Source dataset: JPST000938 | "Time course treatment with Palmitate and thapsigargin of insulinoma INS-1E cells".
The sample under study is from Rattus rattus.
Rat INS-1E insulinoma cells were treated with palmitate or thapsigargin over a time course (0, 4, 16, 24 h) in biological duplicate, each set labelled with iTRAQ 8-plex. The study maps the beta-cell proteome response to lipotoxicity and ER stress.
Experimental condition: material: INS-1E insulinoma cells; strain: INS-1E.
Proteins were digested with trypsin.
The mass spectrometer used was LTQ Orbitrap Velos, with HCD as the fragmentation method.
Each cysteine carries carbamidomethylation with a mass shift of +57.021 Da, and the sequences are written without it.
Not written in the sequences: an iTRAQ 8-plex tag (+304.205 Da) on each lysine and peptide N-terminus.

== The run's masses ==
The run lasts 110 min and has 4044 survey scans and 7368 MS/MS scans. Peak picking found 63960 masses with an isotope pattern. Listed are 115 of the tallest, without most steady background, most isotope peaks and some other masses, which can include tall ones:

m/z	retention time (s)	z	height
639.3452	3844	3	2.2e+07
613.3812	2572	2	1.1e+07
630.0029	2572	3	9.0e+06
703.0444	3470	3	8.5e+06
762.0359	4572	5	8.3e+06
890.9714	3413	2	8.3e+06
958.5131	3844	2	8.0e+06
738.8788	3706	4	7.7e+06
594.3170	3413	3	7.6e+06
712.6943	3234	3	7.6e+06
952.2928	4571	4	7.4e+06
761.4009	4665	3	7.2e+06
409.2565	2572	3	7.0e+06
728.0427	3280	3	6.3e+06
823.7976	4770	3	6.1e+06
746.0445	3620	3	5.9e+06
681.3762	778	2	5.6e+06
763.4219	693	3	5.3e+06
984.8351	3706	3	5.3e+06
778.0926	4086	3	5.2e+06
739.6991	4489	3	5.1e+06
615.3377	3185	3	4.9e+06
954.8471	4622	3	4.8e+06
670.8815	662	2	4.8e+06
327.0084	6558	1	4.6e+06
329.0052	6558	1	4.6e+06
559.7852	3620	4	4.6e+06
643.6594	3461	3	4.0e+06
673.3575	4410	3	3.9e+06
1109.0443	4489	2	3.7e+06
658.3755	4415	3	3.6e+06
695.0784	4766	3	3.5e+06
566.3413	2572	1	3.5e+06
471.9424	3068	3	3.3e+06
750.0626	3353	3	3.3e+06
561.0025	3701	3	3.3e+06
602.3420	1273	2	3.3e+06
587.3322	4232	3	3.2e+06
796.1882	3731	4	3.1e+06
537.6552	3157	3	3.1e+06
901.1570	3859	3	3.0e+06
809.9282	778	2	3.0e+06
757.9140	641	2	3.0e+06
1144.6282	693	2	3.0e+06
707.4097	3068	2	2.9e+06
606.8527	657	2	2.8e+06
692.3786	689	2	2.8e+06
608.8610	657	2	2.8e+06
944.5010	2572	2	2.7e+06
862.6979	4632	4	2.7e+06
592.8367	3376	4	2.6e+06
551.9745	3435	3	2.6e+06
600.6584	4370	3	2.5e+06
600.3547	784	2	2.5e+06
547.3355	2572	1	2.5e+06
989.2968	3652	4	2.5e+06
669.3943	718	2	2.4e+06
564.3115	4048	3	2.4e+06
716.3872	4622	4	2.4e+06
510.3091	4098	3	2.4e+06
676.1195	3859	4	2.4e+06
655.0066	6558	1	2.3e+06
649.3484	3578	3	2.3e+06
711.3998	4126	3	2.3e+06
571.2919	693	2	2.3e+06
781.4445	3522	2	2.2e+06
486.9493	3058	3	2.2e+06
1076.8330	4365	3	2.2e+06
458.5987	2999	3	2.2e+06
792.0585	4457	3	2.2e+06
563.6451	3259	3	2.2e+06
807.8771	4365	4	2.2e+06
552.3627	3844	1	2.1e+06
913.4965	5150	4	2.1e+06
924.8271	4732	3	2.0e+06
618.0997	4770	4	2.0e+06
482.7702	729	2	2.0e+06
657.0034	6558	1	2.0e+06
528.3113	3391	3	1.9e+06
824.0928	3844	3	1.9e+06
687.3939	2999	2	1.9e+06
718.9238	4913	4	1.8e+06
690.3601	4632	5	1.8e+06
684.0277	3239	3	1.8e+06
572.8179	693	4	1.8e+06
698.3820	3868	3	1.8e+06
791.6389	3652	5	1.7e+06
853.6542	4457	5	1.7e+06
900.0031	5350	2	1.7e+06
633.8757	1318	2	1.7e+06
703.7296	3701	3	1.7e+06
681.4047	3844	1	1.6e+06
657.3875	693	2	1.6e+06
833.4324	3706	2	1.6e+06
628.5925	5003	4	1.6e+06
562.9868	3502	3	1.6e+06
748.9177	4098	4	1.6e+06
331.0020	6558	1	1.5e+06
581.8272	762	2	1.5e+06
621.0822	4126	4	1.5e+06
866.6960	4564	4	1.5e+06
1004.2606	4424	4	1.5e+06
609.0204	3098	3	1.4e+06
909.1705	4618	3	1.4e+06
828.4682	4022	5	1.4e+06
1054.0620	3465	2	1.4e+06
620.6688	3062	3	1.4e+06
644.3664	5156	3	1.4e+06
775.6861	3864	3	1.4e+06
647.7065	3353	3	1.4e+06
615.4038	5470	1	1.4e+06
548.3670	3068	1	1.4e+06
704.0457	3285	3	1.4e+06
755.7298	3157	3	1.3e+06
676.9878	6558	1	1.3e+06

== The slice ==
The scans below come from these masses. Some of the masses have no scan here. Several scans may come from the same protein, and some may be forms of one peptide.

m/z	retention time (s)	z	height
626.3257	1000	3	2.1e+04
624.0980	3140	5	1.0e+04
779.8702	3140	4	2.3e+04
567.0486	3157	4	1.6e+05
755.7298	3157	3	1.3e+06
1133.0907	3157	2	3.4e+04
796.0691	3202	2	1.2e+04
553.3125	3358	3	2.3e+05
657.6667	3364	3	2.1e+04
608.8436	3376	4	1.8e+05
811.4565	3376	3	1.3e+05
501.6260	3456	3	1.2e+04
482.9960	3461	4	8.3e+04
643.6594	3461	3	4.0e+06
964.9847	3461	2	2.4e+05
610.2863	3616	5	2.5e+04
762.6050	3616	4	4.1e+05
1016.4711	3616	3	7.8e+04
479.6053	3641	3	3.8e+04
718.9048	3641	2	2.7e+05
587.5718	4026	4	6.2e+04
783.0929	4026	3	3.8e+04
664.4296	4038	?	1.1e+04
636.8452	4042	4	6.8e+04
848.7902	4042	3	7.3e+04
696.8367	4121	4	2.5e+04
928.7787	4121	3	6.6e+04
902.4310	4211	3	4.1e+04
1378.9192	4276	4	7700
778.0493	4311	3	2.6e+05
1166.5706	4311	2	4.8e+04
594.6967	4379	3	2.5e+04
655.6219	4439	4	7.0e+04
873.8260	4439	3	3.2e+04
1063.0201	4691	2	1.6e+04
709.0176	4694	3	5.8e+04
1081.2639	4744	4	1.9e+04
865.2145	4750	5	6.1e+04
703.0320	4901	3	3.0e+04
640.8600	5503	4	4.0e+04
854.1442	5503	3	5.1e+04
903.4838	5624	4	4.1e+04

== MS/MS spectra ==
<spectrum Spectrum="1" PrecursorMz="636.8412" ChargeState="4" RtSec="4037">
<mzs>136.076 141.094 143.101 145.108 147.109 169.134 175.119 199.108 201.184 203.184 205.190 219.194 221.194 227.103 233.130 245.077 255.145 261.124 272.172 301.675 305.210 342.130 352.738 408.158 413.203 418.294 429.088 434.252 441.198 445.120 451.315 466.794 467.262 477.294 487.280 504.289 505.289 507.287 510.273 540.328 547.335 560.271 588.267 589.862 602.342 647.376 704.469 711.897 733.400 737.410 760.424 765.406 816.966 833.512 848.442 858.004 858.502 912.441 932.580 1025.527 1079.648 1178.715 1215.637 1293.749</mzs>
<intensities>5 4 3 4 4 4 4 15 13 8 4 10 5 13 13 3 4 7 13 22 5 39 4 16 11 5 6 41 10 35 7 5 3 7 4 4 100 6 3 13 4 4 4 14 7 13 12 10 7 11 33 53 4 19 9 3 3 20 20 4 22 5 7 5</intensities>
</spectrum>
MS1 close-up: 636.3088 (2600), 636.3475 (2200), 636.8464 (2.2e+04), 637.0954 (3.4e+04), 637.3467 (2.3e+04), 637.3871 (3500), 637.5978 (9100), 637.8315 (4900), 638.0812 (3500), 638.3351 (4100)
Plausible peptides: {"EAPYM[Oxidation]LPEDVFVEKPR": "high, 90%"}
Protein: EFR3 homolog B (Efr3b, A0A8I5ZM57, Rattus norvegicus)
Fragment matches: 175.12 -> y1 | 272.17 -> y2 | 704.47 -> y3 | 352.74 -> y3^2 | 833.51 -> y4 | 932.58 -> y5 | 466.79 -> y5^2 | 1079.65 -> y6 | 540.33 -> y6^2 | 1178.72 -> y7 | 589.86 -> y7^2 | 1293.75 -> y8 | 647.38 -> y8^2 | 711.90 -> y9^2 | 760.42 -> y10^2 | 507.29 -> y10^3 | 816.97 -> y11^2 | 434.25 -> b1 | 505.29 -> b2 | 602.34 -> b3 | 765.41 -> b4 | 912.44 -> b5 | 1025.53 -> b6 | 255.15 -> y2-NH3 | 487.28 -> b2-H2O | 848.44 -> b5-CH4SO | 477.29 -> a2 | 737.41 -> a4 | 199.11 -> internal PE-CO | 227.10 -> internal PE | 233.13 -> internal PY-CO | 245.08 -> internal ED | 261.12 -> internal PY | 342.13 -> internal PED | 408.16 -> internal PYM[Oxidation] | 441.20 -> internal PEDV | 588.27 -> internal PEDVF | 136.08 -> immonium Y | 305.21 -> whole tag

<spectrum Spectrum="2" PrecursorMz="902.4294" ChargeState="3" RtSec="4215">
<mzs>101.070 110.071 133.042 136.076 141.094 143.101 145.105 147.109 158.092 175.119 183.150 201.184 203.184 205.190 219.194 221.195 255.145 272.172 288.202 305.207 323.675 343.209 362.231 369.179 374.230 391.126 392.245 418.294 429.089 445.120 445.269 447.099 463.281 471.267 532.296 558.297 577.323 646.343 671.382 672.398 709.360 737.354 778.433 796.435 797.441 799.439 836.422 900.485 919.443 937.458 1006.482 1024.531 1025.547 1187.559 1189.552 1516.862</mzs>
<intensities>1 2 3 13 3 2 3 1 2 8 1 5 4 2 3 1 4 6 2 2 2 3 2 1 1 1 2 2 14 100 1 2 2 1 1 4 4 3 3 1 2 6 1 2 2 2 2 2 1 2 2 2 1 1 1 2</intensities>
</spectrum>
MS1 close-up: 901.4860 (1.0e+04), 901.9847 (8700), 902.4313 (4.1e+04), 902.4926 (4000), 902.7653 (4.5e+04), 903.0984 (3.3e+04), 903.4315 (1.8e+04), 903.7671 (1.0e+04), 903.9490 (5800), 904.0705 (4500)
Plausible peptides: {"GTNCVTSYLTDCETQLSQAPR": "very high, 99%"}
Protein: Fatty-acid amide hydrolase 1 (Faah, P97612, Rattus norvegicus)
Fragment matches: 175.12 -> y1 | 272.17 -> y2 | 343.21 -> y3 | 471.27 -> y4 | 558.30 -> y5 | 671.38 -> y6 | 799.44 -> y7 | 900.49 -> y8 | 1189.55 -> y10 | 362.23 -> b1 | 463.28 -> b2 | 577.32 -> b3 | 737.35 -> b4 | 836.42 -> b5 | 937.46 -> b6 | 1187.56 -> b8 | 158.09 -> y1-NH3 | 255.15 -> y2-NH3 | 445.27 -> b2-H2O | 919.44 -> b6-H2O | 1006.48 -> b7-H2O | 709.36 -> a4 | 391.13 -> internal CET | 101.07 -> immonium Q | 133.04 -> immonium C(cam) | 136.08 -> immonium Y | 305.21 -> whole tag

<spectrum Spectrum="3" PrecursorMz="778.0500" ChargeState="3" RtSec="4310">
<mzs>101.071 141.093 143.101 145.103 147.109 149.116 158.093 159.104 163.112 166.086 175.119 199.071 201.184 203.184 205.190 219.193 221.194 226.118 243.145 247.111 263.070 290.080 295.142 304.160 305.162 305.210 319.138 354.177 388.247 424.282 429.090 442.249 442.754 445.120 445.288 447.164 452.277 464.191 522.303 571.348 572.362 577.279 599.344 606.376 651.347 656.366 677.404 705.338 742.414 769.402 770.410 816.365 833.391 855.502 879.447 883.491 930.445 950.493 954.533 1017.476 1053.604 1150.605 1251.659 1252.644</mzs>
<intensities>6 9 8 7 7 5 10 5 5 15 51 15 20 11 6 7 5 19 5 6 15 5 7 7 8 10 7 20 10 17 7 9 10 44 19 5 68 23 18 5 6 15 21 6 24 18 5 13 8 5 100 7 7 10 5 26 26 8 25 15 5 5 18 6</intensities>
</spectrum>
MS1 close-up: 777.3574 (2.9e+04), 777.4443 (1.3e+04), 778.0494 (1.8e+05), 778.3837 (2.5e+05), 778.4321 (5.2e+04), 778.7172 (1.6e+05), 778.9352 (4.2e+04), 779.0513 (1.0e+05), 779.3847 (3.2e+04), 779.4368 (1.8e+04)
Plausible peptides: {"FFGNLAVM[Oxidation]DSPQQICER": "very high, 99%"}
Protein: 26S proteasome non-ATPase regulatory subunit 5 (Psmd5, G3V8G2, Rattus norvegicus)
Fragment matches: 175.12 -> y1 | 304.16 -> y2 | 464.19 -> y3 | 577.28 -> y4 | 705.34 -> y5 | 833.39 -> y6 | 930.45 -> y7 | 1017.48 -> y8 | 452.28 -> b1 | 599.34 -> b2 | 656.37 -> b3 | 770.41 -> b4 | 883.49 -> b5 | 954.53 -> b6 | 1053.60 -> b7 | 158.09 -> y1-NH3 | 447.16 -> y3-NH3 | 816.37 -> y6-NH3 | 1251.66 -> b9-CH4SO | 424.28 -> a1 | 571.35 -> a2 | 742.41 -> a4 | 855.50 -> a5 | 226.12 -> internal PQ | 247.11 -> internal VM[Oxidation] | 263.07 -> internal M[Oxidation]D | 290.08 -> internal CE | 319.14 -> internal FGN | 354.18 -> internal PQQ | 101.07 -> immonium Q | 305.21 -> whole tag | 1252.64 -> b9-CH4SO 13C

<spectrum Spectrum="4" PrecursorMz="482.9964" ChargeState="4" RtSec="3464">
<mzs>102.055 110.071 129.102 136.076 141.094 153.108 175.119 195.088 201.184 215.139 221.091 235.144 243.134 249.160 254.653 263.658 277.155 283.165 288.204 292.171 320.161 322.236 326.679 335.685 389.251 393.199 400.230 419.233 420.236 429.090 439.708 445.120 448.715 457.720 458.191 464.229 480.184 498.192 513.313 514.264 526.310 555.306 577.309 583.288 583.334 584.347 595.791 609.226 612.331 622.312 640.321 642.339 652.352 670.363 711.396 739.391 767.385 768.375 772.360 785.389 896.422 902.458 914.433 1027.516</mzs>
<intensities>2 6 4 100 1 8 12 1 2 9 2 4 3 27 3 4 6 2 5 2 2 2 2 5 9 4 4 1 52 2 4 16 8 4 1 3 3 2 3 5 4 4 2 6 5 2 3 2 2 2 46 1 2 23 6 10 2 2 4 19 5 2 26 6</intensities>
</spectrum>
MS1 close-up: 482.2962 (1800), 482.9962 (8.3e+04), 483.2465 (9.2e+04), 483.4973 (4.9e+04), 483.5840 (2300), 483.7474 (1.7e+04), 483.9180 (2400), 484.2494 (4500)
Plausible peptides: {"DYGVYLEDSGHTLR": "very high, 99%"}
Protein: Peroxiredoxin-4 (Prdx4, Q9Z0V5, Rattus norvegicus)
Fragment matches: 175.12 -> y1 | 288.20 -> y2 | 389.25 -> y3 | 526.31 -> y4 | 263.66 -> y4^2 | 583.33 -> y5 | 292.17 -> y5^2 | 670.36 -> y6 | 335.69 -> y6^2 | 785.39 -> y7 | 393.20 -> y7^2 | 914.43 -> y8 | 457.72 -> y8^2 | 1027.52 -> y9 | 514.26 -> y9^2 | 595.79 -> y10^2 | 420.24 -> b1 | 640.32 -> b3 | 739.39 -> b4 | 902.46 -> b5 | 254.65 -> y4-H2O^2 | 283.17 -> y5-H2O^2 | 652.35 -> y6-H2O | 326.68 -> y6-H2O^2 | 767.39 -> y7-H2O | 896.42 -> y8-H2O | 448.72 -> y8-H2O^2 | 622.31 -> b3-H2O | 555.31 -> a2 | 612.33 -> a3 | 711.40 -> a4 | 195.09 -> internal GH | 215.14 -> internal TL | 221.09 -> internal YG | 243.13 -> internal LE | 249.16 -> internal YL-CO | 277.16 -> internal YL | 320.16 -> internal YGV | 102.06 -> immonium E | 110.07 -> immonium H | 136.08 -> immonium Y | 584.35 -> y5 13C

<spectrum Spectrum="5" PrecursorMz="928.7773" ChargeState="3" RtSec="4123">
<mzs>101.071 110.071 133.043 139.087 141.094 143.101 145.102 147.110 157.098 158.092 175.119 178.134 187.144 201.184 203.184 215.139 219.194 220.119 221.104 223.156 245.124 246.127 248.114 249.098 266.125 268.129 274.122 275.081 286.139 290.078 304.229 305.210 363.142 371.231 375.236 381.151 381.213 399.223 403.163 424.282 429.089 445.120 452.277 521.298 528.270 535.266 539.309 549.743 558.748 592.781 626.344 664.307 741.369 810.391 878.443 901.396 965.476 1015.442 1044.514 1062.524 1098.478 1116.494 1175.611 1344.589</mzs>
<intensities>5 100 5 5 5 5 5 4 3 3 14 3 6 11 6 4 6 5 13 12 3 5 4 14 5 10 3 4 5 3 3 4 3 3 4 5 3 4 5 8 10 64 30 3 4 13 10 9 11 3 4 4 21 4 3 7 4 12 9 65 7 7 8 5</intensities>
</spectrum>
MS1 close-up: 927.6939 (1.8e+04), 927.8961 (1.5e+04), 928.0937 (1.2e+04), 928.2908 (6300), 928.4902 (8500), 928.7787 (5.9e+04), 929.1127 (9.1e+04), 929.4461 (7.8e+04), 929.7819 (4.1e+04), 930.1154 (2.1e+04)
Plausible peptides: {"FSSDCNTIDQHIPSTLECLSR": "very high, 99%"}
Protein: ATP-binding cassette sub-family C member 8 (Abcc8, Q09429, Rattus norvegicus)
Fragment matches: 175.12 -> y1 | 375.24 -> y3 | 535.27 -> y4 | 664.31 -> y5 | 878.44 -> y7 | 965.48 -> y8 | 1062.52 -> y9 | 1175.61 -> y10 | 452.28 -> b1 | 539.31 -> b2 | 626.34 -> b3 | 741.37 -> b4 | 901.40 -> b5 | 1015.44 -> b6 | 1116.49 -> b7 | 1344.59 -> b9 | 158.09 -> y1-NH3 | 245.12 -> y2-NH3 | 1044.51 -> y9-H2O | 521.30 -> b2-H2O | 1098.48 -> b7-H2O | 424.28 -> a1 | 187.14 -> internal TI-CO | 215.14 -> internal TI | 246.13 -> internal CL-CO | 266.13 -> internal QH | 268.13 -> internal PST-H2O | 274.12 -> internal CL | 275.08 -> internal CN | 286.14 -> internal PST | 290.08 -> internal EC | 381.15 -> internal DQH | 399.22 -> internal IPST | 403.16 -> internal LEC | 528.27 -> internal PSTLE | 101.07 -> immonium Q | 110.07 -> immonium H | 133.04 -> immonium C(cam) | 305.21 -> whole tag

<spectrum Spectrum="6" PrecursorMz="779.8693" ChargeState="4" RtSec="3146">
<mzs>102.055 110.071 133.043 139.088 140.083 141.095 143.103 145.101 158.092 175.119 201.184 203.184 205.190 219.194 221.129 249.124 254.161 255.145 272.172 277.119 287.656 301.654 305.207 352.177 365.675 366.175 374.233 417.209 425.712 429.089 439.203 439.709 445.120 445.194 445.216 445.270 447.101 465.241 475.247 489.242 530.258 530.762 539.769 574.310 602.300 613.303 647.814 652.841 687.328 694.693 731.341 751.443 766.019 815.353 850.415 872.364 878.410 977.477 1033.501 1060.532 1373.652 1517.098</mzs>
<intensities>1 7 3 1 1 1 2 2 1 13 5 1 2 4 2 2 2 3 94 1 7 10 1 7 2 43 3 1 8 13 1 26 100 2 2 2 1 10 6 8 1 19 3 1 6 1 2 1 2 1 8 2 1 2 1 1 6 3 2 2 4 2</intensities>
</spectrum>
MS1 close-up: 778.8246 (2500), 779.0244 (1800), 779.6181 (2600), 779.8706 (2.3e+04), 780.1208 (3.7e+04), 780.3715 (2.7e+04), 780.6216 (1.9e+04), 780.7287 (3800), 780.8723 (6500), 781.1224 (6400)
Plausible peptides: {"CHEFVTFSCPGADKGPDTDDPR": "very high, 99%"}
Protein: Protein kinase C alpha type (Prkca, P05696, Rattus norvegicus)
Fragment matches: 175.12 -> y1 | 272.17 -> y2 | 815.35 -> y7 | 872.36 -> y8 | 652.84 -> y9^2 | 465.24 -> b1 | 602.30 -> b2 | 301.65 -> b2^2 | 731.34 -> b3 | 366.18 -> b3^2 | 878.41 -> b4 | 439.71 -> b4^2 | 977.48 -> b5 | 489.24 -> b5^2 | 539.77 -> b6^2 | 613.30 -> b7^2 | 158.09 -> y1-NH3 | 254.16 -> y2-H2O | 255.15 -> y2-NH3 | 530.76 -> b6-H2O^2 | 647.81 -> b8-H2O^2 | 574.31 -> a2 | 850.42 -> a4 | 221.13 -> internal TF-CO | 249.12 -> internal TF | 277.12 -> internal EF | 102.06 -> immonium E | 110.07 -> immonium H | 133.04 -> immonium C(cam) | 305.21 -> whole tag

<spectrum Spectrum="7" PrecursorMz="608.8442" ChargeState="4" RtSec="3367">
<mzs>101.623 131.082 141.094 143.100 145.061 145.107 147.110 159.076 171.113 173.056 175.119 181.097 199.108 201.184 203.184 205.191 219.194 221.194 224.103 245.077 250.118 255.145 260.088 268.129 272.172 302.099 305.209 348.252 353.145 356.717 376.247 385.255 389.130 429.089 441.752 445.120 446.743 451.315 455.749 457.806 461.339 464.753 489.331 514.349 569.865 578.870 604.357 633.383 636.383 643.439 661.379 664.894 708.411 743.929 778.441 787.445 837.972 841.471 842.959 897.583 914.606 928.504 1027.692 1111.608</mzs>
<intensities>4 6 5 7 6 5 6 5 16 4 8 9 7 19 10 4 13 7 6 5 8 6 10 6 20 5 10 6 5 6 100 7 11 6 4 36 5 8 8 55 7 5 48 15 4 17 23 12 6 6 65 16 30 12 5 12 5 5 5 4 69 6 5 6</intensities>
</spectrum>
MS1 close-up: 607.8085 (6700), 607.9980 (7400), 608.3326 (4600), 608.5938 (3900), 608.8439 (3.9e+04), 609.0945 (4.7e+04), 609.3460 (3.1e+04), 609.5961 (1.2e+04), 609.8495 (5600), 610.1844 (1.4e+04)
Plausible peptides: {"AINGPTSASGDEIPKLPR picked at isotope +1": "high, 90%"}
Fragment matches: 175.12 -> y1 | 272.17 -> y2 | 385.26 -> y3 | 914.61 -> y5 | 457.81 -> y5^2 | 1027.69 -> y6 | 514.35 -> y6^2 | 578.87 -> y7^2 | 636.38 -> y8^2 | 664.89 -> y9^2 | 708.41 -> y10^2 | 743.93 -> y11^2 | 787.45 -> y12^2 | 837.97 -> y13^2 | 376.25 -> b1 | 489.33 -> b2 | 255.15 -> y2-NH3 | 897.58 -> y5-NH3 | 569.87 -> y7-H2O^2 | 778.44 -> y12-H2O^2 | 841.47 -> b6-NH3 | 928.50 -> b7-NH3 | 348.25 -> a1 | 461.34 -> a2 | 131.08 -> internal SA-CO | 145.06 -> internal SG | 159.08 -> internal SA | 171.11 -> internal PT-CO | 173.06 -> internal GD | 181.10 -> internal PT-H2O | 199.11 -> internal PT | 245.08 -> internal DE | 260.09 -> internal SGD | 302.10 -> internal GDE | 389.13 -> internal SGDE | 643.44 -> internal IPK | 305.21 -> whole tag

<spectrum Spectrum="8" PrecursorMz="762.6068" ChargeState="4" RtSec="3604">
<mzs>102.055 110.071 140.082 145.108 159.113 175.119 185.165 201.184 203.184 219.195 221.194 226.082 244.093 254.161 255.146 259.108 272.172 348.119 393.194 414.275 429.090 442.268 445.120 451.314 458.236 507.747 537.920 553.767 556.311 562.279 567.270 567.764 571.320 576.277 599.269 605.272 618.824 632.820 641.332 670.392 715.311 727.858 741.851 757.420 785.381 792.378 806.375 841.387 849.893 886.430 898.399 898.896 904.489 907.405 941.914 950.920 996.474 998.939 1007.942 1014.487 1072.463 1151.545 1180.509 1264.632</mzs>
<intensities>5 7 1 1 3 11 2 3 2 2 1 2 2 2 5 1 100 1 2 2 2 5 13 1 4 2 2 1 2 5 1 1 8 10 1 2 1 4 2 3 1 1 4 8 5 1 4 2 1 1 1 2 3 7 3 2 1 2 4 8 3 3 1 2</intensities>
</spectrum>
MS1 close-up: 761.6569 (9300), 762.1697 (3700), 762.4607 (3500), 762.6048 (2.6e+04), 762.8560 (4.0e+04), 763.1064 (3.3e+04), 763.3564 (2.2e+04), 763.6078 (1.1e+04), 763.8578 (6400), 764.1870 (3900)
Plausible peptides: {"HNNDTQHIW[Dioxidation]ESDSNEFSVIADPR": "high, 90%"}
Protein: Endoplasmin (Hsp90b1, Q66HD0, Rattus norvegicus)
Fragment matches: 175.12 -> y1 | 272.17 -> y2 | 458.24 -> y4 | 571.32 -> y5 | 670.39 -> y6 | 757.42 -> y7 | 904.49 -> y8 | 442.27 -> b1 | 556.31 -> b2 | 785.38 -> b4 | 393.19 -> b4^2 | 886.43 -> b5 | 1014.49 -> b6 | 507.75 -> b6^2 | 1151.55 -> b7 | 576.28 -> b7^2 | 1264.63 -> b8 | 632.82 -> b8^2 | 741.85 -> b9^2 | 806.38 -> b10^2 | 537.92 -> b10^3 | 849.89 -> b11^2 | 907.41 -> b12^2 | 605.27 -> b12^3 | 950.92 -> b13^2 | 1007.94 -> b14^2 | 1072.46 -> b15^2 | 715.31 -> b15^3 | 254.16 -> y2-H2O | 255.15 -> y2-NH3 | 996.47 -> b6-H2O | 567.27 -> b7-H2O^2 | 567.76 -> b7-NH3^2 | 841.39 -> b11-NH3^2 | 898.40 -> b12-H2O^2 | 898.90 -> b12-NH3^2 | 941.91 -> b13-H2O^2 | 998.94 -> b14-H2O^2 | 1180.51 -> b17-H2O^2 | 414.28 -> a1 | 226.08 -> internal NE-H2O | 244.09 -> internal NE | 348.12 -> internal W[Dioxidation]E | 102.06 -> immonium E | 110.07 -> immonium H

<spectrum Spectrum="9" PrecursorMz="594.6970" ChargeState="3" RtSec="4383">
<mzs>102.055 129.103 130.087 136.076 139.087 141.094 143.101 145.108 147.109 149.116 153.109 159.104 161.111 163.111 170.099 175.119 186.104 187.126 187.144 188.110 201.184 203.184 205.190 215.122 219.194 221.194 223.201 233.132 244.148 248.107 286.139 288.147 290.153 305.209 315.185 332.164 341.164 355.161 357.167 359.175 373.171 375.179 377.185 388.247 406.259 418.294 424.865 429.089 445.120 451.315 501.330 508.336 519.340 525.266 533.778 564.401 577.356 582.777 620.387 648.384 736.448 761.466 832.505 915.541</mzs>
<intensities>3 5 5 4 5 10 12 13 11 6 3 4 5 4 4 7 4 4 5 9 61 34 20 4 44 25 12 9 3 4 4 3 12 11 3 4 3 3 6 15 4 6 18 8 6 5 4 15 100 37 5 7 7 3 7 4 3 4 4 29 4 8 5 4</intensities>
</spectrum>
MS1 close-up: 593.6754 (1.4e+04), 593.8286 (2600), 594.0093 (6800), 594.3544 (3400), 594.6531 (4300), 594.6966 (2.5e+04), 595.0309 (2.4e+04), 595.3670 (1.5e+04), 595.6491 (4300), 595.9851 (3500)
Plausible peptides: none found

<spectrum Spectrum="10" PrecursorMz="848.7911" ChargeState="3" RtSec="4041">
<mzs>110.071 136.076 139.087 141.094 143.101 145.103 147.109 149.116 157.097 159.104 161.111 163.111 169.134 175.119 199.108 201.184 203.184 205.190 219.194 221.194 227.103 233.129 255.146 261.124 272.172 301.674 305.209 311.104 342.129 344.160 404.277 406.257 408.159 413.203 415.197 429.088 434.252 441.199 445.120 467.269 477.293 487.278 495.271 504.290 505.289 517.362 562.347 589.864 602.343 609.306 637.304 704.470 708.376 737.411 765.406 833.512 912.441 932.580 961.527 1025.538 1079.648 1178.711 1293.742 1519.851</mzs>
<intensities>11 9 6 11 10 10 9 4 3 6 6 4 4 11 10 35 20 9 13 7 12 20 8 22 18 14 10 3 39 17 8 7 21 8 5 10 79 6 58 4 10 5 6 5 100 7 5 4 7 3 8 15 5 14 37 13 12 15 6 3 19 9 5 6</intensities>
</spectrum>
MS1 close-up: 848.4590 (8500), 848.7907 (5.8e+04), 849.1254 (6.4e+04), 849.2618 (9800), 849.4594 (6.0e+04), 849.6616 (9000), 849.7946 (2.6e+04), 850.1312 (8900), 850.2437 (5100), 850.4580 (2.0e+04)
Same neutral mass as scan 1, at another charge and at about the same time. Shared peaks include scan 1's y2, y3, y4, y5, y6, y7, y7^2 and y8.
Plausible peptides: {"EAPYM[Oxidation]LPEDVFVEKPR": "very high, 99%"}
Protein: EFR3 homolog B (Efr3b, A0A8I5ZM57, Rattus norvegicus)
Fragment matches: 175.12 -> y1 | 272.17 -> y2 | 704.47 -> y3 | 833.51 -> y4 | 932.58 -> y5 | 1079.65 -> y6 | 1178.71 -> y7 | 589.86 -> y7^2 | 1293.74 -> y8 | 1519.85 -> y10 | 434.25 -> b1 | 505.29 -> b2 | 602.34 -> b3 | 765.41 -> b4 | 912.44 -> b5 | 255.15 -> y2-NH3 | 487.28 -> b2-H2O | 961.53 -> b6-CH4SO | 406.26 -> a1 | 477.29 -> a2 | 737.41 -> a4 | 199.11 -> internal PE-CO | 227.10 -> internal PE | 233.13 -> internal PY-CO | 261.12 -> internal PY | 311.10 -> internal YM[Oxidation] | 342.13 -> internal PED | 408.16 -> internal PYM[Oxidation] | 441.20 -> internal PEDV | 562.35 -> internal EK | 136.08 -> immonium Y | 305.21 -> whole tag

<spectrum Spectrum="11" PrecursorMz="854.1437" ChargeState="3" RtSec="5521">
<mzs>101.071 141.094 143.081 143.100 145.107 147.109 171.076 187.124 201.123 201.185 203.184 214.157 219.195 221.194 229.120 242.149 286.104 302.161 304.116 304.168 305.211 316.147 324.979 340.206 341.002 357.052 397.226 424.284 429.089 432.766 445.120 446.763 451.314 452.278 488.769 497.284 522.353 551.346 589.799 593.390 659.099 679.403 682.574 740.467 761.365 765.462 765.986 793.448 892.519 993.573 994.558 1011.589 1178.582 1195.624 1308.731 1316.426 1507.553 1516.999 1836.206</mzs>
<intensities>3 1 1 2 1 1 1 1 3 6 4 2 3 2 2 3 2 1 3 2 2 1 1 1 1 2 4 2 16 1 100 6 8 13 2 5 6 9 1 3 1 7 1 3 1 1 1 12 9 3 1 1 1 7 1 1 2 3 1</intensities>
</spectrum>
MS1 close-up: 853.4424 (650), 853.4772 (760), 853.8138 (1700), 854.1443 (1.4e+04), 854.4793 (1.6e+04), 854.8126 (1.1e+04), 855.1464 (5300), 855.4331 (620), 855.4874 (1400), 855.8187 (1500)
Plausible peptides: {"FVQNVTSDLQLAAEFAAK": "very high, 99%"}
Protein: Forkhead box protein K1 (Foxk1, D3ZU55, Rattus norvegicus)
Fragment matches: 451.31 -> y1 | 522.35 -> y2 | 593.39 -> y3 | 740.47 -> y4 | 1011.59 -> y7 | 452.28 -> b1 | 551.35 -> b2 | 679.40 -> b3 | 793.45 -> b4 | 892.52 -> b5 | 993.57 -> b6 | 1195.62 -> b8 | 1308.73 -> b9 | 994.56 -> y7-NH3 | 497.28 -> y7-H2O^2 | 1178.58 -> b8-NH3 | 424.28 -> a1 | 765.46 -> a4 | 286.10 -> internal TSD-H2O | 304.12 -> internal TSD | 316.15 -> internal SDL | 101.07 -> immonium Q | 305.21 -> whole tag

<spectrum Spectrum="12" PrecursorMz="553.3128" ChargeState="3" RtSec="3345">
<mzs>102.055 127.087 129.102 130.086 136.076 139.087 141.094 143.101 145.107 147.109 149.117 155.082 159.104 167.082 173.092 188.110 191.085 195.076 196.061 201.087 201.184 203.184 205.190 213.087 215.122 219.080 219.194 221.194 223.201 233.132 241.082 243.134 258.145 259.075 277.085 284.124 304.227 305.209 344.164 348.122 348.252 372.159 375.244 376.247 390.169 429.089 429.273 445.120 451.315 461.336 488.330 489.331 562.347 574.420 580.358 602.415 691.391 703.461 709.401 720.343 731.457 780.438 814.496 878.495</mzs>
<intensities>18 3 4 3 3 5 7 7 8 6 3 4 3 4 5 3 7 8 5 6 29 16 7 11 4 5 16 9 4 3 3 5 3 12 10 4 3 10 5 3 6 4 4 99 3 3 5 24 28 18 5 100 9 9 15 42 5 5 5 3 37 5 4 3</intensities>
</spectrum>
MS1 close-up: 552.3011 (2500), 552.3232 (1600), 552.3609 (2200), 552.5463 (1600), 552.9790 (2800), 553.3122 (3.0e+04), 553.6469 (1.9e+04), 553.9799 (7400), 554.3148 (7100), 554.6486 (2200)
Plausible peptides: {"ALLEM[Oxidation]AEEK": "very high, 99%"}
Protein: Taxilin alpha (Txlna, B2GV14, Rattus norvegicus)
Fragment matches: 451.32 -> y1 | 580.36 -> y2 | 709.40 -> y3 | 780.44 -> y4 | 376.25 -> b1 | 489.33 -> b2 | 602.42 -> b3 | 731.46 -> b4 | 878.50 -> b5 | 562.35 -> y2-H2O | 691.39 -> y3-H2O | 814.50 -> b5-CH4SO | 348.25 -> a1 | 461.34 -> a2 | 574.42 -> a3 | 703.46 -> a4 | 173.09 -> internal AE-CO | 191.09 -> internal M[Oxidation]A-CO | 201.09 -> internal AE | 219.08 -> internal M[Oxidation]A | 243.13 -> internal LE | 259.08 -> internal EM[Oxidation]-H2O | 277.09 -> internal EM[Oxidation] | 348.12 -> internal EM[Oxidation]A | 372.16 -> internal LEM[Oxidation]-H2O | 390.17 -> internal LEM[Oxidation] | 102.06 -> immonium E | 305.21 -> whole tag

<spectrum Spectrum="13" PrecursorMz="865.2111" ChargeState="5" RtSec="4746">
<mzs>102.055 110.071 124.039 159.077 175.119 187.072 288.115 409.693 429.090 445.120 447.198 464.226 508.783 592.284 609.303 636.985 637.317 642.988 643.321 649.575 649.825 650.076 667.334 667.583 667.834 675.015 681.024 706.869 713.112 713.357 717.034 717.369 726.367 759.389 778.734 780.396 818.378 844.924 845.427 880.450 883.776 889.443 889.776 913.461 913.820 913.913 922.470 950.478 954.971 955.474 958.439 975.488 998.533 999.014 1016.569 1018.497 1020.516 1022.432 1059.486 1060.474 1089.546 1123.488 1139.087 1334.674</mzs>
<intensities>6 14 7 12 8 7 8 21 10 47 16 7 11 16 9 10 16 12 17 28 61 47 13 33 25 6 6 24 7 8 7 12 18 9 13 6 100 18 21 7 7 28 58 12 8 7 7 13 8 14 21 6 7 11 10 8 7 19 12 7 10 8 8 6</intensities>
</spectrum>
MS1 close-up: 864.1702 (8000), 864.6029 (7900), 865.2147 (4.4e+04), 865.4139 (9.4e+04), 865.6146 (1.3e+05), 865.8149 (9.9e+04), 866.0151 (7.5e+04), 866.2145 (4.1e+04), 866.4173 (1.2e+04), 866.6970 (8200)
Plausible peptides: {"ERPEISPPSDFEHTIHVGFDAVTGEFTGM[Oxidation]PEQW[Dioxidation]AR": "high, 85%", "none of these": "very low, 15%"}
Protein: Serine/threonine-protein kinase PAK 2 (Pak2, Q64303, Rattus norvegicus)
Fragment matches: 175.12 -> y1 | 464.23 -> y3 | 592.28 -> y4 | 818.38 -> y6 | 409.69 -> y6^2 | 1022.43 -> y8 | 1123.49 -> y9 | 1016.57 -> b6 | 508.78 -> b6^2 | 706.87 -> b10^2 | 780.40 -> b11^2 | 844.92 -> b12^2 | 913.46 -> b13^2 | 609.30 -> b13^3 | 642.99 -> b14^3 | 1020.52 -> b15^2 | 726.37 -> b16^3 | 759.39 -> b17^3 | 889.44 -> b21^3 | 922.47 -> b22^3 | 447.20 -> y3-NH3 | 958.44 -> y8-CH4SO | 1059.49 -> y9-CH4SO | 954.97 -> b14-H2O^2 | 955.47 -> b14-NH3^2 | 288.12 -> internal TGE | 102.06 -> immonium E | 110.07 -> immonium H | 643.32 -> b14^3 13C | 845.43 -> b12^2 13C | 889.78 -> b21^3 13C | 1060.47 -> y9-CH4SO 13C

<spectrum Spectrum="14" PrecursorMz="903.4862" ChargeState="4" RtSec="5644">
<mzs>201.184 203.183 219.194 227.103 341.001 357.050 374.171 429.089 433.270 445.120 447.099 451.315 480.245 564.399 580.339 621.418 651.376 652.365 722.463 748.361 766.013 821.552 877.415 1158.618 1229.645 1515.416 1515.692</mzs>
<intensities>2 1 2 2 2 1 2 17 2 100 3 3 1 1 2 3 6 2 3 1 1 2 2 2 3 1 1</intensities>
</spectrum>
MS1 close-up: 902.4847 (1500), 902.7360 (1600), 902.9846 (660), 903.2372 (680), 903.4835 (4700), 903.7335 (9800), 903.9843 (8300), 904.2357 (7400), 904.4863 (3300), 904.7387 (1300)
Plausible peptides: none found

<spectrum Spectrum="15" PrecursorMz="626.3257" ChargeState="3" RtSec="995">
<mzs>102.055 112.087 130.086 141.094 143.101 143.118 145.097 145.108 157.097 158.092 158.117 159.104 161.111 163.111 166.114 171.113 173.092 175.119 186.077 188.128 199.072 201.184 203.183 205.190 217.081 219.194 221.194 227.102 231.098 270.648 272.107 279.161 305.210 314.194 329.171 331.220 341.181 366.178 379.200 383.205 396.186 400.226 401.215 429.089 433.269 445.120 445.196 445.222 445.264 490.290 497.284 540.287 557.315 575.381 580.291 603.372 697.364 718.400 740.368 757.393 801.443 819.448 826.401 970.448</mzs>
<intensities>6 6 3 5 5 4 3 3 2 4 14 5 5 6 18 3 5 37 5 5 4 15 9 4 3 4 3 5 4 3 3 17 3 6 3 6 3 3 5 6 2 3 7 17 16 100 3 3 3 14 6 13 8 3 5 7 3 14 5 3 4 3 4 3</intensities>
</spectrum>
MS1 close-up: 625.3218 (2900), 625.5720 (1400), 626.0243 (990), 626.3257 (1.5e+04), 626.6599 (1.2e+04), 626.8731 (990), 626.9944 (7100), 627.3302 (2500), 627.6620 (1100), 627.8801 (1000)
Plausible peptides: {"QGLDTATEAEPERR": "very high, 99%"}
Protein: Family with sequence similarity 83, member H (Fam83h, A0A0G2K8J4, Rattus norvegicus)
Fragment matches: 175.12 -> y1 | 331.22 -> y2 | 166.11 -> y2^2 | 557.32 -> y4 | 279.16 -> y4^2 | 757.39 -> y6 | 379.20 -> y6^2 | 580.29 -> y10^2 | 433.27 -> b1 | 490.29 -> b2 | 603.37 -> b3 | 718.40 -> b4 | 819.45 -> b5 | 158.09 -> y1-NH3 | 314.19 -> y2-NH3 | 540.29 -> y4-NH3 | 270.65 -> y4-NH3^2 | 740.37 -> y6-NH3 | 970.45 -> y8-NH3 | 801.44 -> b5-H2O | 575.38 -> a3 | 383.21 -> internal PER | 102.06 -> immonium E | 112.09 -> immonium R-NH3 | 305.21 -> whole tag

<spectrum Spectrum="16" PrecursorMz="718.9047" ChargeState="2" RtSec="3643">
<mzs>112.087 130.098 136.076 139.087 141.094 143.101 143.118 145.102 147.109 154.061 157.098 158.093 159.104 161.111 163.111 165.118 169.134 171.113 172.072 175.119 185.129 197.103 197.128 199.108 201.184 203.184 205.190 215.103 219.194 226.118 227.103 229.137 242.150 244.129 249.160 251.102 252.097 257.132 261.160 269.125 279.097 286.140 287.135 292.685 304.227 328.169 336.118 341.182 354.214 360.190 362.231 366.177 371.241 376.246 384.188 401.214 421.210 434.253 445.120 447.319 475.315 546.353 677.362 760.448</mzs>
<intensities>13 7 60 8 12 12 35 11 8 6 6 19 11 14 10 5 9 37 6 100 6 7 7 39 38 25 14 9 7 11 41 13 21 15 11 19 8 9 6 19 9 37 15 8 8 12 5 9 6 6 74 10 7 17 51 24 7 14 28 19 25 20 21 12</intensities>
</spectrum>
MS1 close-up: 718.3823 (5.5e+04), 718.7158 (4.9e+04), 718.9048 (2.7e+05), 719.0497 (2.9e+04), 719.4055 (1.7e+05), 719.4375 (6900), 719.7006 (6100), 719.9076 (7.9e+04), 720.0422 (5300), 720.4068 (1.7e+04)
Plausible peptides: {"GIAVDYLPER": "very high, 99%"}
Protein: Prolyl 4-hydroxylase subunit alpha-1 (P4ha1, P54001, Rattus norvegicus)
Fragment matches: 175.12 -> y1 | 401.21 -> y3 | 677.36 -> y5 | 362.23 -> b1 | 475.32 -> b2 | 546.35 -> b3 | 760.45 -> b5 | 158.09 -> y1-NH3 | 287.14 -> y2-NH3 | 384.19 -> y3-NH3 | 447.32 -> a2 | 143.12 -> internal AV-CO | 171.11 -> internal AV | 185.13 -> internal IA | 199.11 -> internal PE-CO | 215.10 -> internal VD | 227.10 -> internal PE | 251.10 -> internal DY-CO | 279.10 -> internal DY | 286.14 -> internal AVD | 112.09 -> immonium R-NH3 | 136.08 -> immonium Y

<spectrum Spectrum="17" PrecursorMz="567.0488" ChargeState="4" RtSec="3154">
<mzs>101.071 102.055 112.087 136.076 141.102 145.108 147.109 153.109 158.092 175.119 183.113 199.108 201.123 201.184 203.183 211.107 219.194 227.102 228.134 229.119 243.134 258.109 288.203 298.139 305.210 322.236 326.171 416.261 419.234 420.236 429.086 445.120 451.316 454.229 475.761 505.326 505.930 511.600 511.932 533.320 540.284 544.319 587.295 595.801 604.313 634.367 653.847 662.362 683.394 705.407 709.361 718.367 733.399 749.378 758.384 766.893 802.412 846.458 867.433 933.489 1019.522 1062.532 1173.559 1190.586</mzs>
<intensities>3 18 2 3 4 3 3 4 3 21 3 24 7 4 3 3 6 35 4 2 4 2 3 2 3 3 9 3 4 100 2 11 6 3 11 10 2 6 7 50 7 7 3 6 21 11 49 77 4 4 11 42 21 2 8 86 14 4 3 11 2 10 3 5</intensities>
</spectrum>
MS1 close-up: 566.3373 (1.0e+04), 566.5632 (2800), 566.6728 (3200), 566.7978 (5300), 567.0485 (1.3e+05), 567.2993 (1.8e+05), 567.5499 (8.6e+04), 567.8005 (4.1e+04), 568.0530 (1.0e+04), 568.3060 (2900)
Plausible peptides: {"DLEAPEVQESYRQQLR": "very high, 99%"}
Protein: Large proline-rich protein BAG6 (Bag6, Q6MG49, Rattus norvegicus)
Fragment matches: 175.12 -> y1 | 288.20 -> y2 | 416.26 -> y3 | 544.32 -> y4 | 475.76 -> y7^2 | 540.28 -> y8^2 | 604.31 -> y9^2 | 653.85 -> y10^2 | 718.37 -> y11^2 | 766.89 -> y12^2 | 511.60 -> y12^3 | 802.41 -> y13^2 | 420.24 -> b1 | 533.32 -> b2 | 662.36 -> b3 | 733.40 -> b4 | 158.09 -> y1-NH3 | 683.39 -> y5-NH3 | 846.46 -> y6-NH3 | 933.49 -> y7-NH3 | 1062.53 -> y8-NH3 | 1190.59 -> y9-NH3 | 595.80 -> y9-NH3^2 | 709.36 -> y11-H2O^2 | 758.38 -> y12-NH3^2 | 505.33 -> a2 | 634.37 -> a3 | 705.41 -> a4 | 199.11 -> internal PE-CO | 201.12 -> internal EV-CO | 211.11 -> internal EV-H2O | 227.10 -> internal PE | 228.13 -> internal VQ | 229.12 -> internal EV | 243.13 -> internal LE | 258.11 -> internal QE | 298.14 -> internal EAP | 326.17 -> internal PEV | 454.23 -> internal PEVQ | 101.07 -> immonium Q | 102.06 -> immonium E | 112.09 -> immonium R-NH3 | 136.08 -> immonium Y | 305.21 -> whole tag | 511.93 -> y12^3 13C

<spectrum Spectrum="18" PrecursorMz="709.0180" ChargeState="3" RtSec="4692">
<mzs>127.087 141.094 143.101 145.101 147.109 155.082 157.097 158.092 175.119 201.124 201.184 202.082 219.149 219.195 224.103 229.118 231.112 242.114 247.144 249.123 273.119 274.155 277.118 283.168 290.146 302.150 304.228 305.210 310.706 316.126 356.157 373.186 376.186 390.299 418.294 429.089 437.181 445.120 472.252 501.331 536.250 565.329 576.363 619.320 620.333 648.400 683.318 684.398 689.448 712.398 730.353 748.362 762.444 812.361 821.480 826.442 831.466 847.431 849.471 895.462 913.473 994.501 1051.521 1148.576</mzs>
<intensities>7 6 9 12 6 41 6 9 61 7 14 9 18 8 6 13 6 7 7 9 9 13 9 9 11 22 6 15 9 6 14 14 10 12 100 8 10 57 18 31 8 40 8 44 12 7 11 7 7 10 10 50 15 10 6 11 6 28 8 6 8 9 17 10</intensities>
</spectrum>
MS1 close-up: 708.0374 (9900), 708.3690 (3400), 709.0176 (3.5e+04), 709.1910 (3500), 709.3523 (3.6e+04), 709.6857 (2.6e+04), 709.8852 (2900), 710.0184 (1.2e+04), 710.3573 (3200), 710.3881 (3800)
Plausible peptides: {"LM[Oxidation]FNSPGFVEFVM[Oxidation]DR": "very high, 99%"}
Protein: 26S proteasome non-ATPase regulatory subunit 5 (Psmd5, G3V8G2, Rattus norvegicus)
Fragment matches: 175.12 -> y1 | 290.15 -> y2 | 437.18 -> y3 | 536.25 -> y4 | 683.32 -> y5 | 812.36 -> y6 | 418.29 -> b1 | 565.33 -> b2 | 712.40 -> b3 | 826.44 -> b4 | 913.47 -> b5 | 158.09 -> y1-NH3 | 273.12 -> y2-NH3 | 373.19 -> y3-CH4SO | 472.25 -> y4-CH4SO | 619.32 -> y5-CH4SO | 748.36 -> y6-CH4SO | 847.43 -> y7-CH4SO | 994.50 -> y8-CH4SO | 1051.52 -> y9-CH4SO | 1148.58 -> y10-CH4SO | 501.33 -> b2-CH4SO | 648.40 -> b3-CH4SO | 762.44 -> b4-CH4SO | 849.47 -> b5-CH4SO | 895.46 -> b5-H2O | 390.30 -> a1 | 684.40 -> a3 | 224.10 -> internal SPG-H2O | 242.11 -> internal SPG | 302.15 -> internal PGF | 356.16 -> internal NSPG | 376.19 -> internal FVE | 305.21 -> whole tag | 620.33 -> y5-CH4SO 13C

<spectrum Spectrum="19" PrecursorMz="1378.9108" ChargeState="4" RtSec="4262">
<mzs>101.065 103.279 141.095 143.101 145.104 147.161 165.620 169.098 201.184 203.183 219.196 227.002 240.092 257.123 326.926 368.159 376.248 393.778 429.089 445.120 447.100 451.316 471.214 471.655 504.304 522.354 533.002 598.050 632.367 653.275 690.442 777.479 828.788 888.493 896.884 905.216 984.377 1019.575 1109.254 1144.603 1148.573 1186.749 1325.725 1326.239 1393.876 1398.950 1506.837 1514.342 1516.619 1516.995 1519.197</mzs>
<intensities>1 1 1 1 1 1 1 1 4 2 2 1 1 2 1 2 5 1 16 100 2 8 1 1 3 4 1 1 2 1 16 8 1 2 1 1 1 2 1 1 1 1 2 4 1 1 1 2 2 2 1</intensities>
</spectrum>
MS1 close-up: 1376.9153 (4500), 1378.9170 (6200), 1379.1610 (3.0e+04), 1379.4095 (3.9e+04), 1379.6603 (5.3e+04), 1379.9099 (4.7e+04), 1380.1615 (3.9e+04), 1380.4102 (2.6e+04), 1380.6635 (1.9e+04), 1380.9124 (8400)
Plausible peptides: none found

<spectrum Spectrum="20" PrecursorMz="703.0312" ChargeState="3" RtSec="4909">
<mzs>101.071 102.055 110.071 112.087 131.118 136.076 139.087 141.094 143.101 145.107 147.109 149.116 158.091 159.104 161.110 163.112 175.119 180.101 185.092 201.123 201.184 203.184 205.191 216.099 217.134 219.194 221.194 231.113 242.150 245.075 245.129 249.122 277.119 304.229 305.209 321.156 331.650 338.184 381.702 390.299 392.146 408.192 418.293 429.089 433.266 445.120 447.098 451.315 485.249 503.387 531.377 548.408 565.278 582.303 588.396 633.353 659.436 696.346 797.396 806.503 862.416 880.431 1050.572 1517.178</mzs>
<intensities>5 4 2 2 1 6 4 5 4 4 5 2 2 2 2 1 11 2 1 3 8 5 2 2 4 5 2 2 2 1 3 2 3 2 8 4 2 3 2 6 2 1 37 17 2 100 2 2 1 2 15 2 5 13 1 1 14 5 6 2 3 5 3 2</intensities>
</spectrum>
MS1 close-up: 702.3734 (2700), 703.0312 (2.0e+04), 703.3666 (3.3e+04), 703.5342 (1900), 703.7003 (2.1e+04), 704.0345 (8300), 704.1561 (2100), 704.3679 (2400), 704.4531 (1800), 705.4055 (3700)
Plausible peptides: {"ILQFEDIM[Oxidation]TNPFYR": "very high, 99%"}
Protein: Sorting nexin 25 (Snx25, A0A8I5ZS17, Rattus norvegicus)
Fragment matches: 175.12 -> y1 | 338.18 -> y2 | 485.25 -> y3 | 582.30 -> y4 | 696.35 -> y5 | 797.40 -> y6 | 418.29 -> b1 | 531.38 -> b2 | 659.44 -> b3 | 806.50 -> b4 | 1050.57 -> b6 | 158.09 -> y1-NH3 | 321.16 -> y2-NH3 | 565.28 -> y4-NH3 | 880.43 -> y7-CH4SO | 390.30 -> a1 | 503.39 -> a2 | 392.15 -> internal FED | 408.19 -> internal PFY | 101.07 -> immonium Q | 102.06 -> immonium E | 112.09 -> immonium R-NH3 | 136.08 -> immonium Y | 305.21 -> whole tag

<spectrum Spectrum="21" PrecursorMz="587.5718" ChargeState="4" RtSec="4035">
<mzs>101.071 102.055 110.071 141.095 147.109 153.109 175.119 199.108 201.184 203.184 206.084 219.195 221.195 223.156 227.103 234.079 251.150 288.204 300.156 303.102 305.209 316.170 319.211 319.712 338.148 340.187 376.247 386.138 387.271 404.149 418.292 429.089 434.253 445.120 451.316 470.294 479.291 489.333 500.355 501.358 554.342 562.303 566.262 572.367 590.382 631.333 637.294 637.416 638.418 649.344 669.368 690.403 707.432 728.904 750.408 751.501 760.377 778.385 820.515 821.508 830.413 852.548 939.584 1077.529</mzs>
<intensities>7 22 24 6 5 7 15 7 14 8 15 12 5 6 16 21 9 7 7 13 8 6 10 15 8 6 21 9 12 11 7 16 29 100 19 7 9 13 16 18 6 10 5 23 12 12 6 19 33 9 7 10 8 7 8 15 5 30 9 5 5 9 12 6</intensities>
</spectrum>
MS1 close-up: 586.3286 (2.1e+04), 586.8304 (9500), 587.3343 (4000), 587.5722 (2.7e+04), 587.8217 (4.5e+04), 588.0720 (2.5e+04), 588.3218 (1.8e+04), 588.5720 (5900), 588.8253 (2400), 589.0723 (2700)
Plausible peptides: {"EQSELADLAEHIQQK": "very high, 99%"}
Protein: Conserved oligomeric Golgi complex subunit 3 (Cog3, A0ABK0LEZ8, Rattus norvegicus)
Fragment matches: 451.32 -> y1 | 707.43 -> y3 | 820.52 -> y4 | 479.29 -> y5^2 | 728.90 -> y10^2 | 434.25 -> b1 | 649.34 -> b3 | 778.39 -> b4 | 1077.53 -> b7 | 690.40 -> y3-NH3 | 631.33 -> b3-H2O | 760.38 -> b4-H2O | 300.16 -> internal LAD | 338.15 -> internal AEH | 101.07 -> immonium Q | 102.06 -> immonium E | 110.07 -> immonium H | 305.21 -> whole tag | 821.51 -> y4 13C

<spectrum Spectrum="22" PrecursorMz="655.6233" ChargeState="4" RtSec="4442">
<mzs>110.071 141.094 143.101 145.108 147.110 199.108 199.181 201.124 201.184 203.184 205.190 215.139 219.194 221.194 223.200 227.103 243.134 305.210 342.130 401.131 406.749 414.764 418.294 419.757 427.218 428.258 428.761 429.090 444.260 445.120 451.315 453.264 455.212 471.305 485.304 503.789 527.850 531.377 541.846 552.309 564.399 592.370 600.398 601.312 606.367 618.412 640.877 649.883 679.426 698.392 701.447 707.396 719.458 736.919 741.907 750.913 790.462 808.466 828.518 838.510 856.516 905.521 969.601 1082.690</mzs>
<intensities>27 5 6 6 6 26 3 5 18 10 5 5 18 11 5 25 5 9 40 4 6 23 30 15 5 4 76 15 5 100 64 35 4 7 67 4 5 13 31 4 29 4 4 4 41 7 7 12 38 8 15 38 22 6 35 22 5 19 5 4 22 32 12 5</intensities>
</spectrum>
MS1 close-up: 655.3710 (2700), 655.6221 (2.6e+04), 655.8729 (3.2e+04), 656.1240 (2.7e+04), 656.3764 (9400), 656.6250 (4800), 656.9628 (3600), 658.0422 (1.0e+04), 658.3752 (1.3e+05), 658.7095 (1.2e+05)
Plausible peptides: {"ILSTHLLESDSLTPEDLK": "very high, 99%"}
Protein: Circadian locomoter output cycles protein kaput (Clock, Q9WVS9, Rattus norvegicus)
Fragment matches: 451.32 -> y1 | 564.40 -> y2 | 679.43 -> y3 | 808.47 -> y4 | 905.52 -> y5 | 453.26 -> y5^2 | 503.79 -> y6^2 | 418.29 -> b1 | 531.38 -> b2 | 618.41 -> b3 | 719.46 -> b4 | 856.52 -> b5 | 428.76 -> b5^2 | 969.60 -> b6 | 485.30 -> b6^2 | 1082.69 -> b7 | 541.85 -> b7^2 | 606.37 -> b8^2 | 649.88 -> b9^2 | 707.40 -> b10^2 | 750.91 -> b11^2 | 790.46 -> y4-H2O | 444.26 -> y5-H2O^2 | 600.40 -> b3-H2O | 701.45 -> b4-H2O | 838.51 -> b5-H2O | 419.76 -> b5-H2O^2 | 640.88 -> b9-H2O^2 | 698.39 -> b10-H2O^2 | 741.91 -> b11-H2O^2 | 828.52 -> a5 | 199.11 -> internal TP | 201.12 -> internal LS | 215.14 -> internal LT | 227.10 -> internal PE | 243.13 -> internal LE | 342.13 -> internal PED | 455.21 -> internal PEDL | 110.07 -> immonium H | 305.21 -> whole tag

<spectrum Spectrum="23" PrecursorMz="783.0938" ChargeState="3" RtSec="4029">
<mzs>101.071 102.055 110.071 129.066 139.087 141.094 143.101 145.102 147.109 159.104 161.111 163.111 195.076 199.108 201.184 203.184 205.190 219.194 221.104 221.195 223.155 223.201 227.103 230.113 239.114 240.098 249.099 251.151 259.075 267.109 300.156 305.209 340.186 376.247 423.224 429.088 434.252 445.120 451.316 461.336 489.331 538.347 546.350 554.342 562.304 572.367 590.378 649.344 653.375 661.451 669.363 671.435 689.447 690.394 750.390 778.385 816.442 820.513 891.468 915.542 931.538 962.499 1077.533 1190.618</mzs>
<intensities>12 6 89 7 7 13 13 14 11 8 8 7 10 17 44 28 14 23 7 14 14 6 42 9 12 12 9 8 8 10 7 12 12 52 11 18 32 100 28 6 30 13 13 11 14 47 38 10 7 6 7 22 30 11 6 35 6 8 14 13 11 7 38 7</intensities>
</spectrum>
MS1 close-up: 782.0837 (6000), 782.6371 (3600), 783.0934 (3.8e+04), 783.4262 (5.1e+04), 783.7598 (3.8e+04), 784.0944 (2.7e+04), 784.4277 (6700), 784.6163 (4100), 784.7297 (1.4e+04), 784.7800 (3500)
The same neutral mass as scan 21, in a different charge state and at about the same time. Shared peaks include that scan's b1, b3, b4, b7, y1 and y4.
Plausible peptides: {"EQSELADLAEHIQQK": "very high, 99%"}
Protein: Conserved oligomeric Golgi complex subunit 3 (Cog3, A0ABK0LEZ8, Rattus norvegicus)
Fragment matches: 451.32 -> y1 | 820.51 -> y4 | 434.25 -> b1 | 562.30 -> b2 | 649.34 -> b3 | 778.39 -> b4 | 891.47 -> b5 | 962.50 -> b6 | 1077.53 -> b7 | 1190.62 -> b8 | 690.39 -> y3-NH3 | 750.39 -> a4 | 300.16 -> internal LAD | 101.07 -> immonium Q | 102.06 -> immonium E | 110.07 -> immonium H | 305.21 -> whole tag

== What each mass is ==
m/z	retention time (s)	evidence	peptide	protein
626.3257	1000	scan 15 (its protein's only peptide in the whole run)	QGLDTATEAEPERR	Fam83h (rests on one peptide)
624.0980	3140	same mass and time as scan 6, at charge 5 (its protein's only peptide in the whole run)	CHEFVTFSCPGADKGPDTDDPR	Prkca (rests on one peptide)
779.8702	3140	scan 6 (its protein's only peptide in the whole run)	CHEFVTFSCPGADKGPDTDDPR	Prkca (rests on one peptide)
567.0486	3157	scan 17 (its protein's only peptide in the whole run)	DLEAPEVQESYRQQLR	Bag6 (rests on one peptide)
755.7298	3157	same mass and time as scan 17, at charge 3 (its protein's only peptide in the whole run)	DLEAPEVQESYRQQLR	Bag6 (rests on one peptide)
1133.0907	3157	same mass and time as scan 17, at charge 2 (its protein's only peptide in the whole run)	DLEAPEVQESYRQQLR	Bag6 (rests on one peptide)
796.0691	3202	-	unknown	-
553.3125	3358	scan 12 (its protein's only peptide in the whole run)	ALLEM[Oxidation]AEEK	Txlna (rests on one peptide)
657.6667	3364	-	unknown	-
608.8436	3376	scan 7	AINGPTSASGDEIPKLPR picked at isotope +1	-
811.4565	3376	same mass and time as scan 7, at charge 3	AINGPTSASGDEIPKLPR picked at isotope +1	-
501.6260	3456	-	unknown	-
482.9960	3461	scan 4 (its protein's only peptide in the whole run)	DYGVYLEDSGHTLR	Prdx4 (rests on one peptide)
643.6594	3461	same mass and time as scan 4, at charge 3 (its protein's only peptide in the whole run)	DYGVYLEDSGHTLR	Prdx4 (rests on one peptide)
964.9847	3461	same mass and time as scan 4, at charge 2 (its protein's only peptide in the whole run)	DYGVYLEDSGHTLR	Prdx4 (rests on one peptide)
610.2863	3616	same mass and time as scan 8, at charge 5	HNNDTQHIW[Dioxidation]ESDSNEFSVIADPR	Hsp90b1
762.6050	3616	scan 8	HNNDTQHIW[Dioxidation]ESDSNEFSVIADPR	Hsp90b1
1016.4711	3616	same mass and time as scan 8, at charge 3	HNNDTQHIW[Dioxidation]ESDSNEFSVIADPR	Hsp90b1
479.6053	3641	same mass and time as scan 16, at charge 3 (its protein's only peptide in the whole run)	GIAVDYLPER	P4ha1 (rests on one peptide)
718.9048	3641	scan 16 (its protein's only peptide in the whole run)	GIAVDYLPER	P4ha1 (rests on one peptide)
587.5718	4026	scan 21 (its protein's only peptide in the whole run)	EQSELADLAEHIQQK	Cog3 (rests on one peptide)
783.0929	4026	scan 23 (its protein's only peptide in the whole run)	EQSELADLAEHIQQK	Cog3 (rests on one peptide)
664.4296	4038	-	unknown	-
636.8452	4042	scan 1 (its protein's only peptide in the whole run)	EAPYM[Oxidation]LPEDVFVEKPR	Efr3b (rests on one peptide)
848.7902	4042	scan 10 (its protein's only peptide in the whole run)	EAPYM[Oxidation]LPEDVFVEKPR	Efr3b (rests on one peptide)
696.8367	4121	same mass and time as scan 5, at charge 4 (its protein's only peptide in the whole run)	FSSDCNTIDQHIPSTLECLSR	Abcc8 (rests on one peptide)
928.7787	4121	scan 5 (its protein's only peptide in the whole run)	FSSDCNTIDQHIPSTLECLSR	Abcc8 (rests on one peptide)
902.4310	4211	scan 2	GTNCVTSYLTDCETQLSQAPR	Faah
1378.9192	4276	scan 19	unknown	-
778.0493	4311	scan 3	FFGNLAVM[Oxidation]DSPQQICER	Psmd5
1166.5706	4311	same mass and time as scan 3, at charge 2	FFGNLAVM[Oxidation]DSPQQICER	Psmd5
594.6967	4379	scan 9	unknown	-
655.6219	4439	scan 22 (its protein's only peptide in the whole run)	ILSTHLLESDSLTPEDLK	Clock (rests on one peptide)
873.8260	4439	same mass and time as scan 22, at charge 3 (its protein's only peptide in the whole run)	ILSTHLLESDSLTPEDLK	Clock (rests on one peptide)
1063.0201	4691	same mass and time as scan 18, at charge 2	LM[Oxidation]FNSPGFVEFVM[Oxidation]DR	Psmd5
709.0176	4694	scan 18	LM[Oxidation]FNSPGFVEFVM[Oxidation]DR	Psmd5
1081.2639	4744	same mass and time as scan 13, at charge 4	ERPEISPPSDFEHTIHVGFDAVTGEFTGM[Oxidation]PEQW[Dioxidation]AR	Pak2
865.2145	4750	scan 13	ERPEISPPSDFEHTIHVGFDAVTGEFTGM[Oxidation]PEQW[Dioxidation]AR	Pak2
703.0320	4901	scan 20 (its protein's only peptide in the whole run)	ILQFEDIM[Oxidation]TNPFYR	Snx25 (rests on one peptide)
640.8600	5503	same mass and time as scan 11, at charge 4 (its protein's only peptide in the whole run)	FVQNVTSDLQLAAEFAAK	Foxk1 (rests on one peptide)
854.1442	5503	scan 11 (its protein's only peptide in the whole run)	FVQNVTSDLQLAAEFAAK	Foxk1 (rests on one peptide)
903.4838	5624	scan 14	unknown	-

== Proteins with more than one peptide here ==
- Scans 3 and 18: 2 peptides of 26S proteasome non-ATPase regulatory subunit 5 (Psmd5, G3V8G2, Rattus norvegicus). These scans cover residues 276-292 and 430-444 of its 504 residues.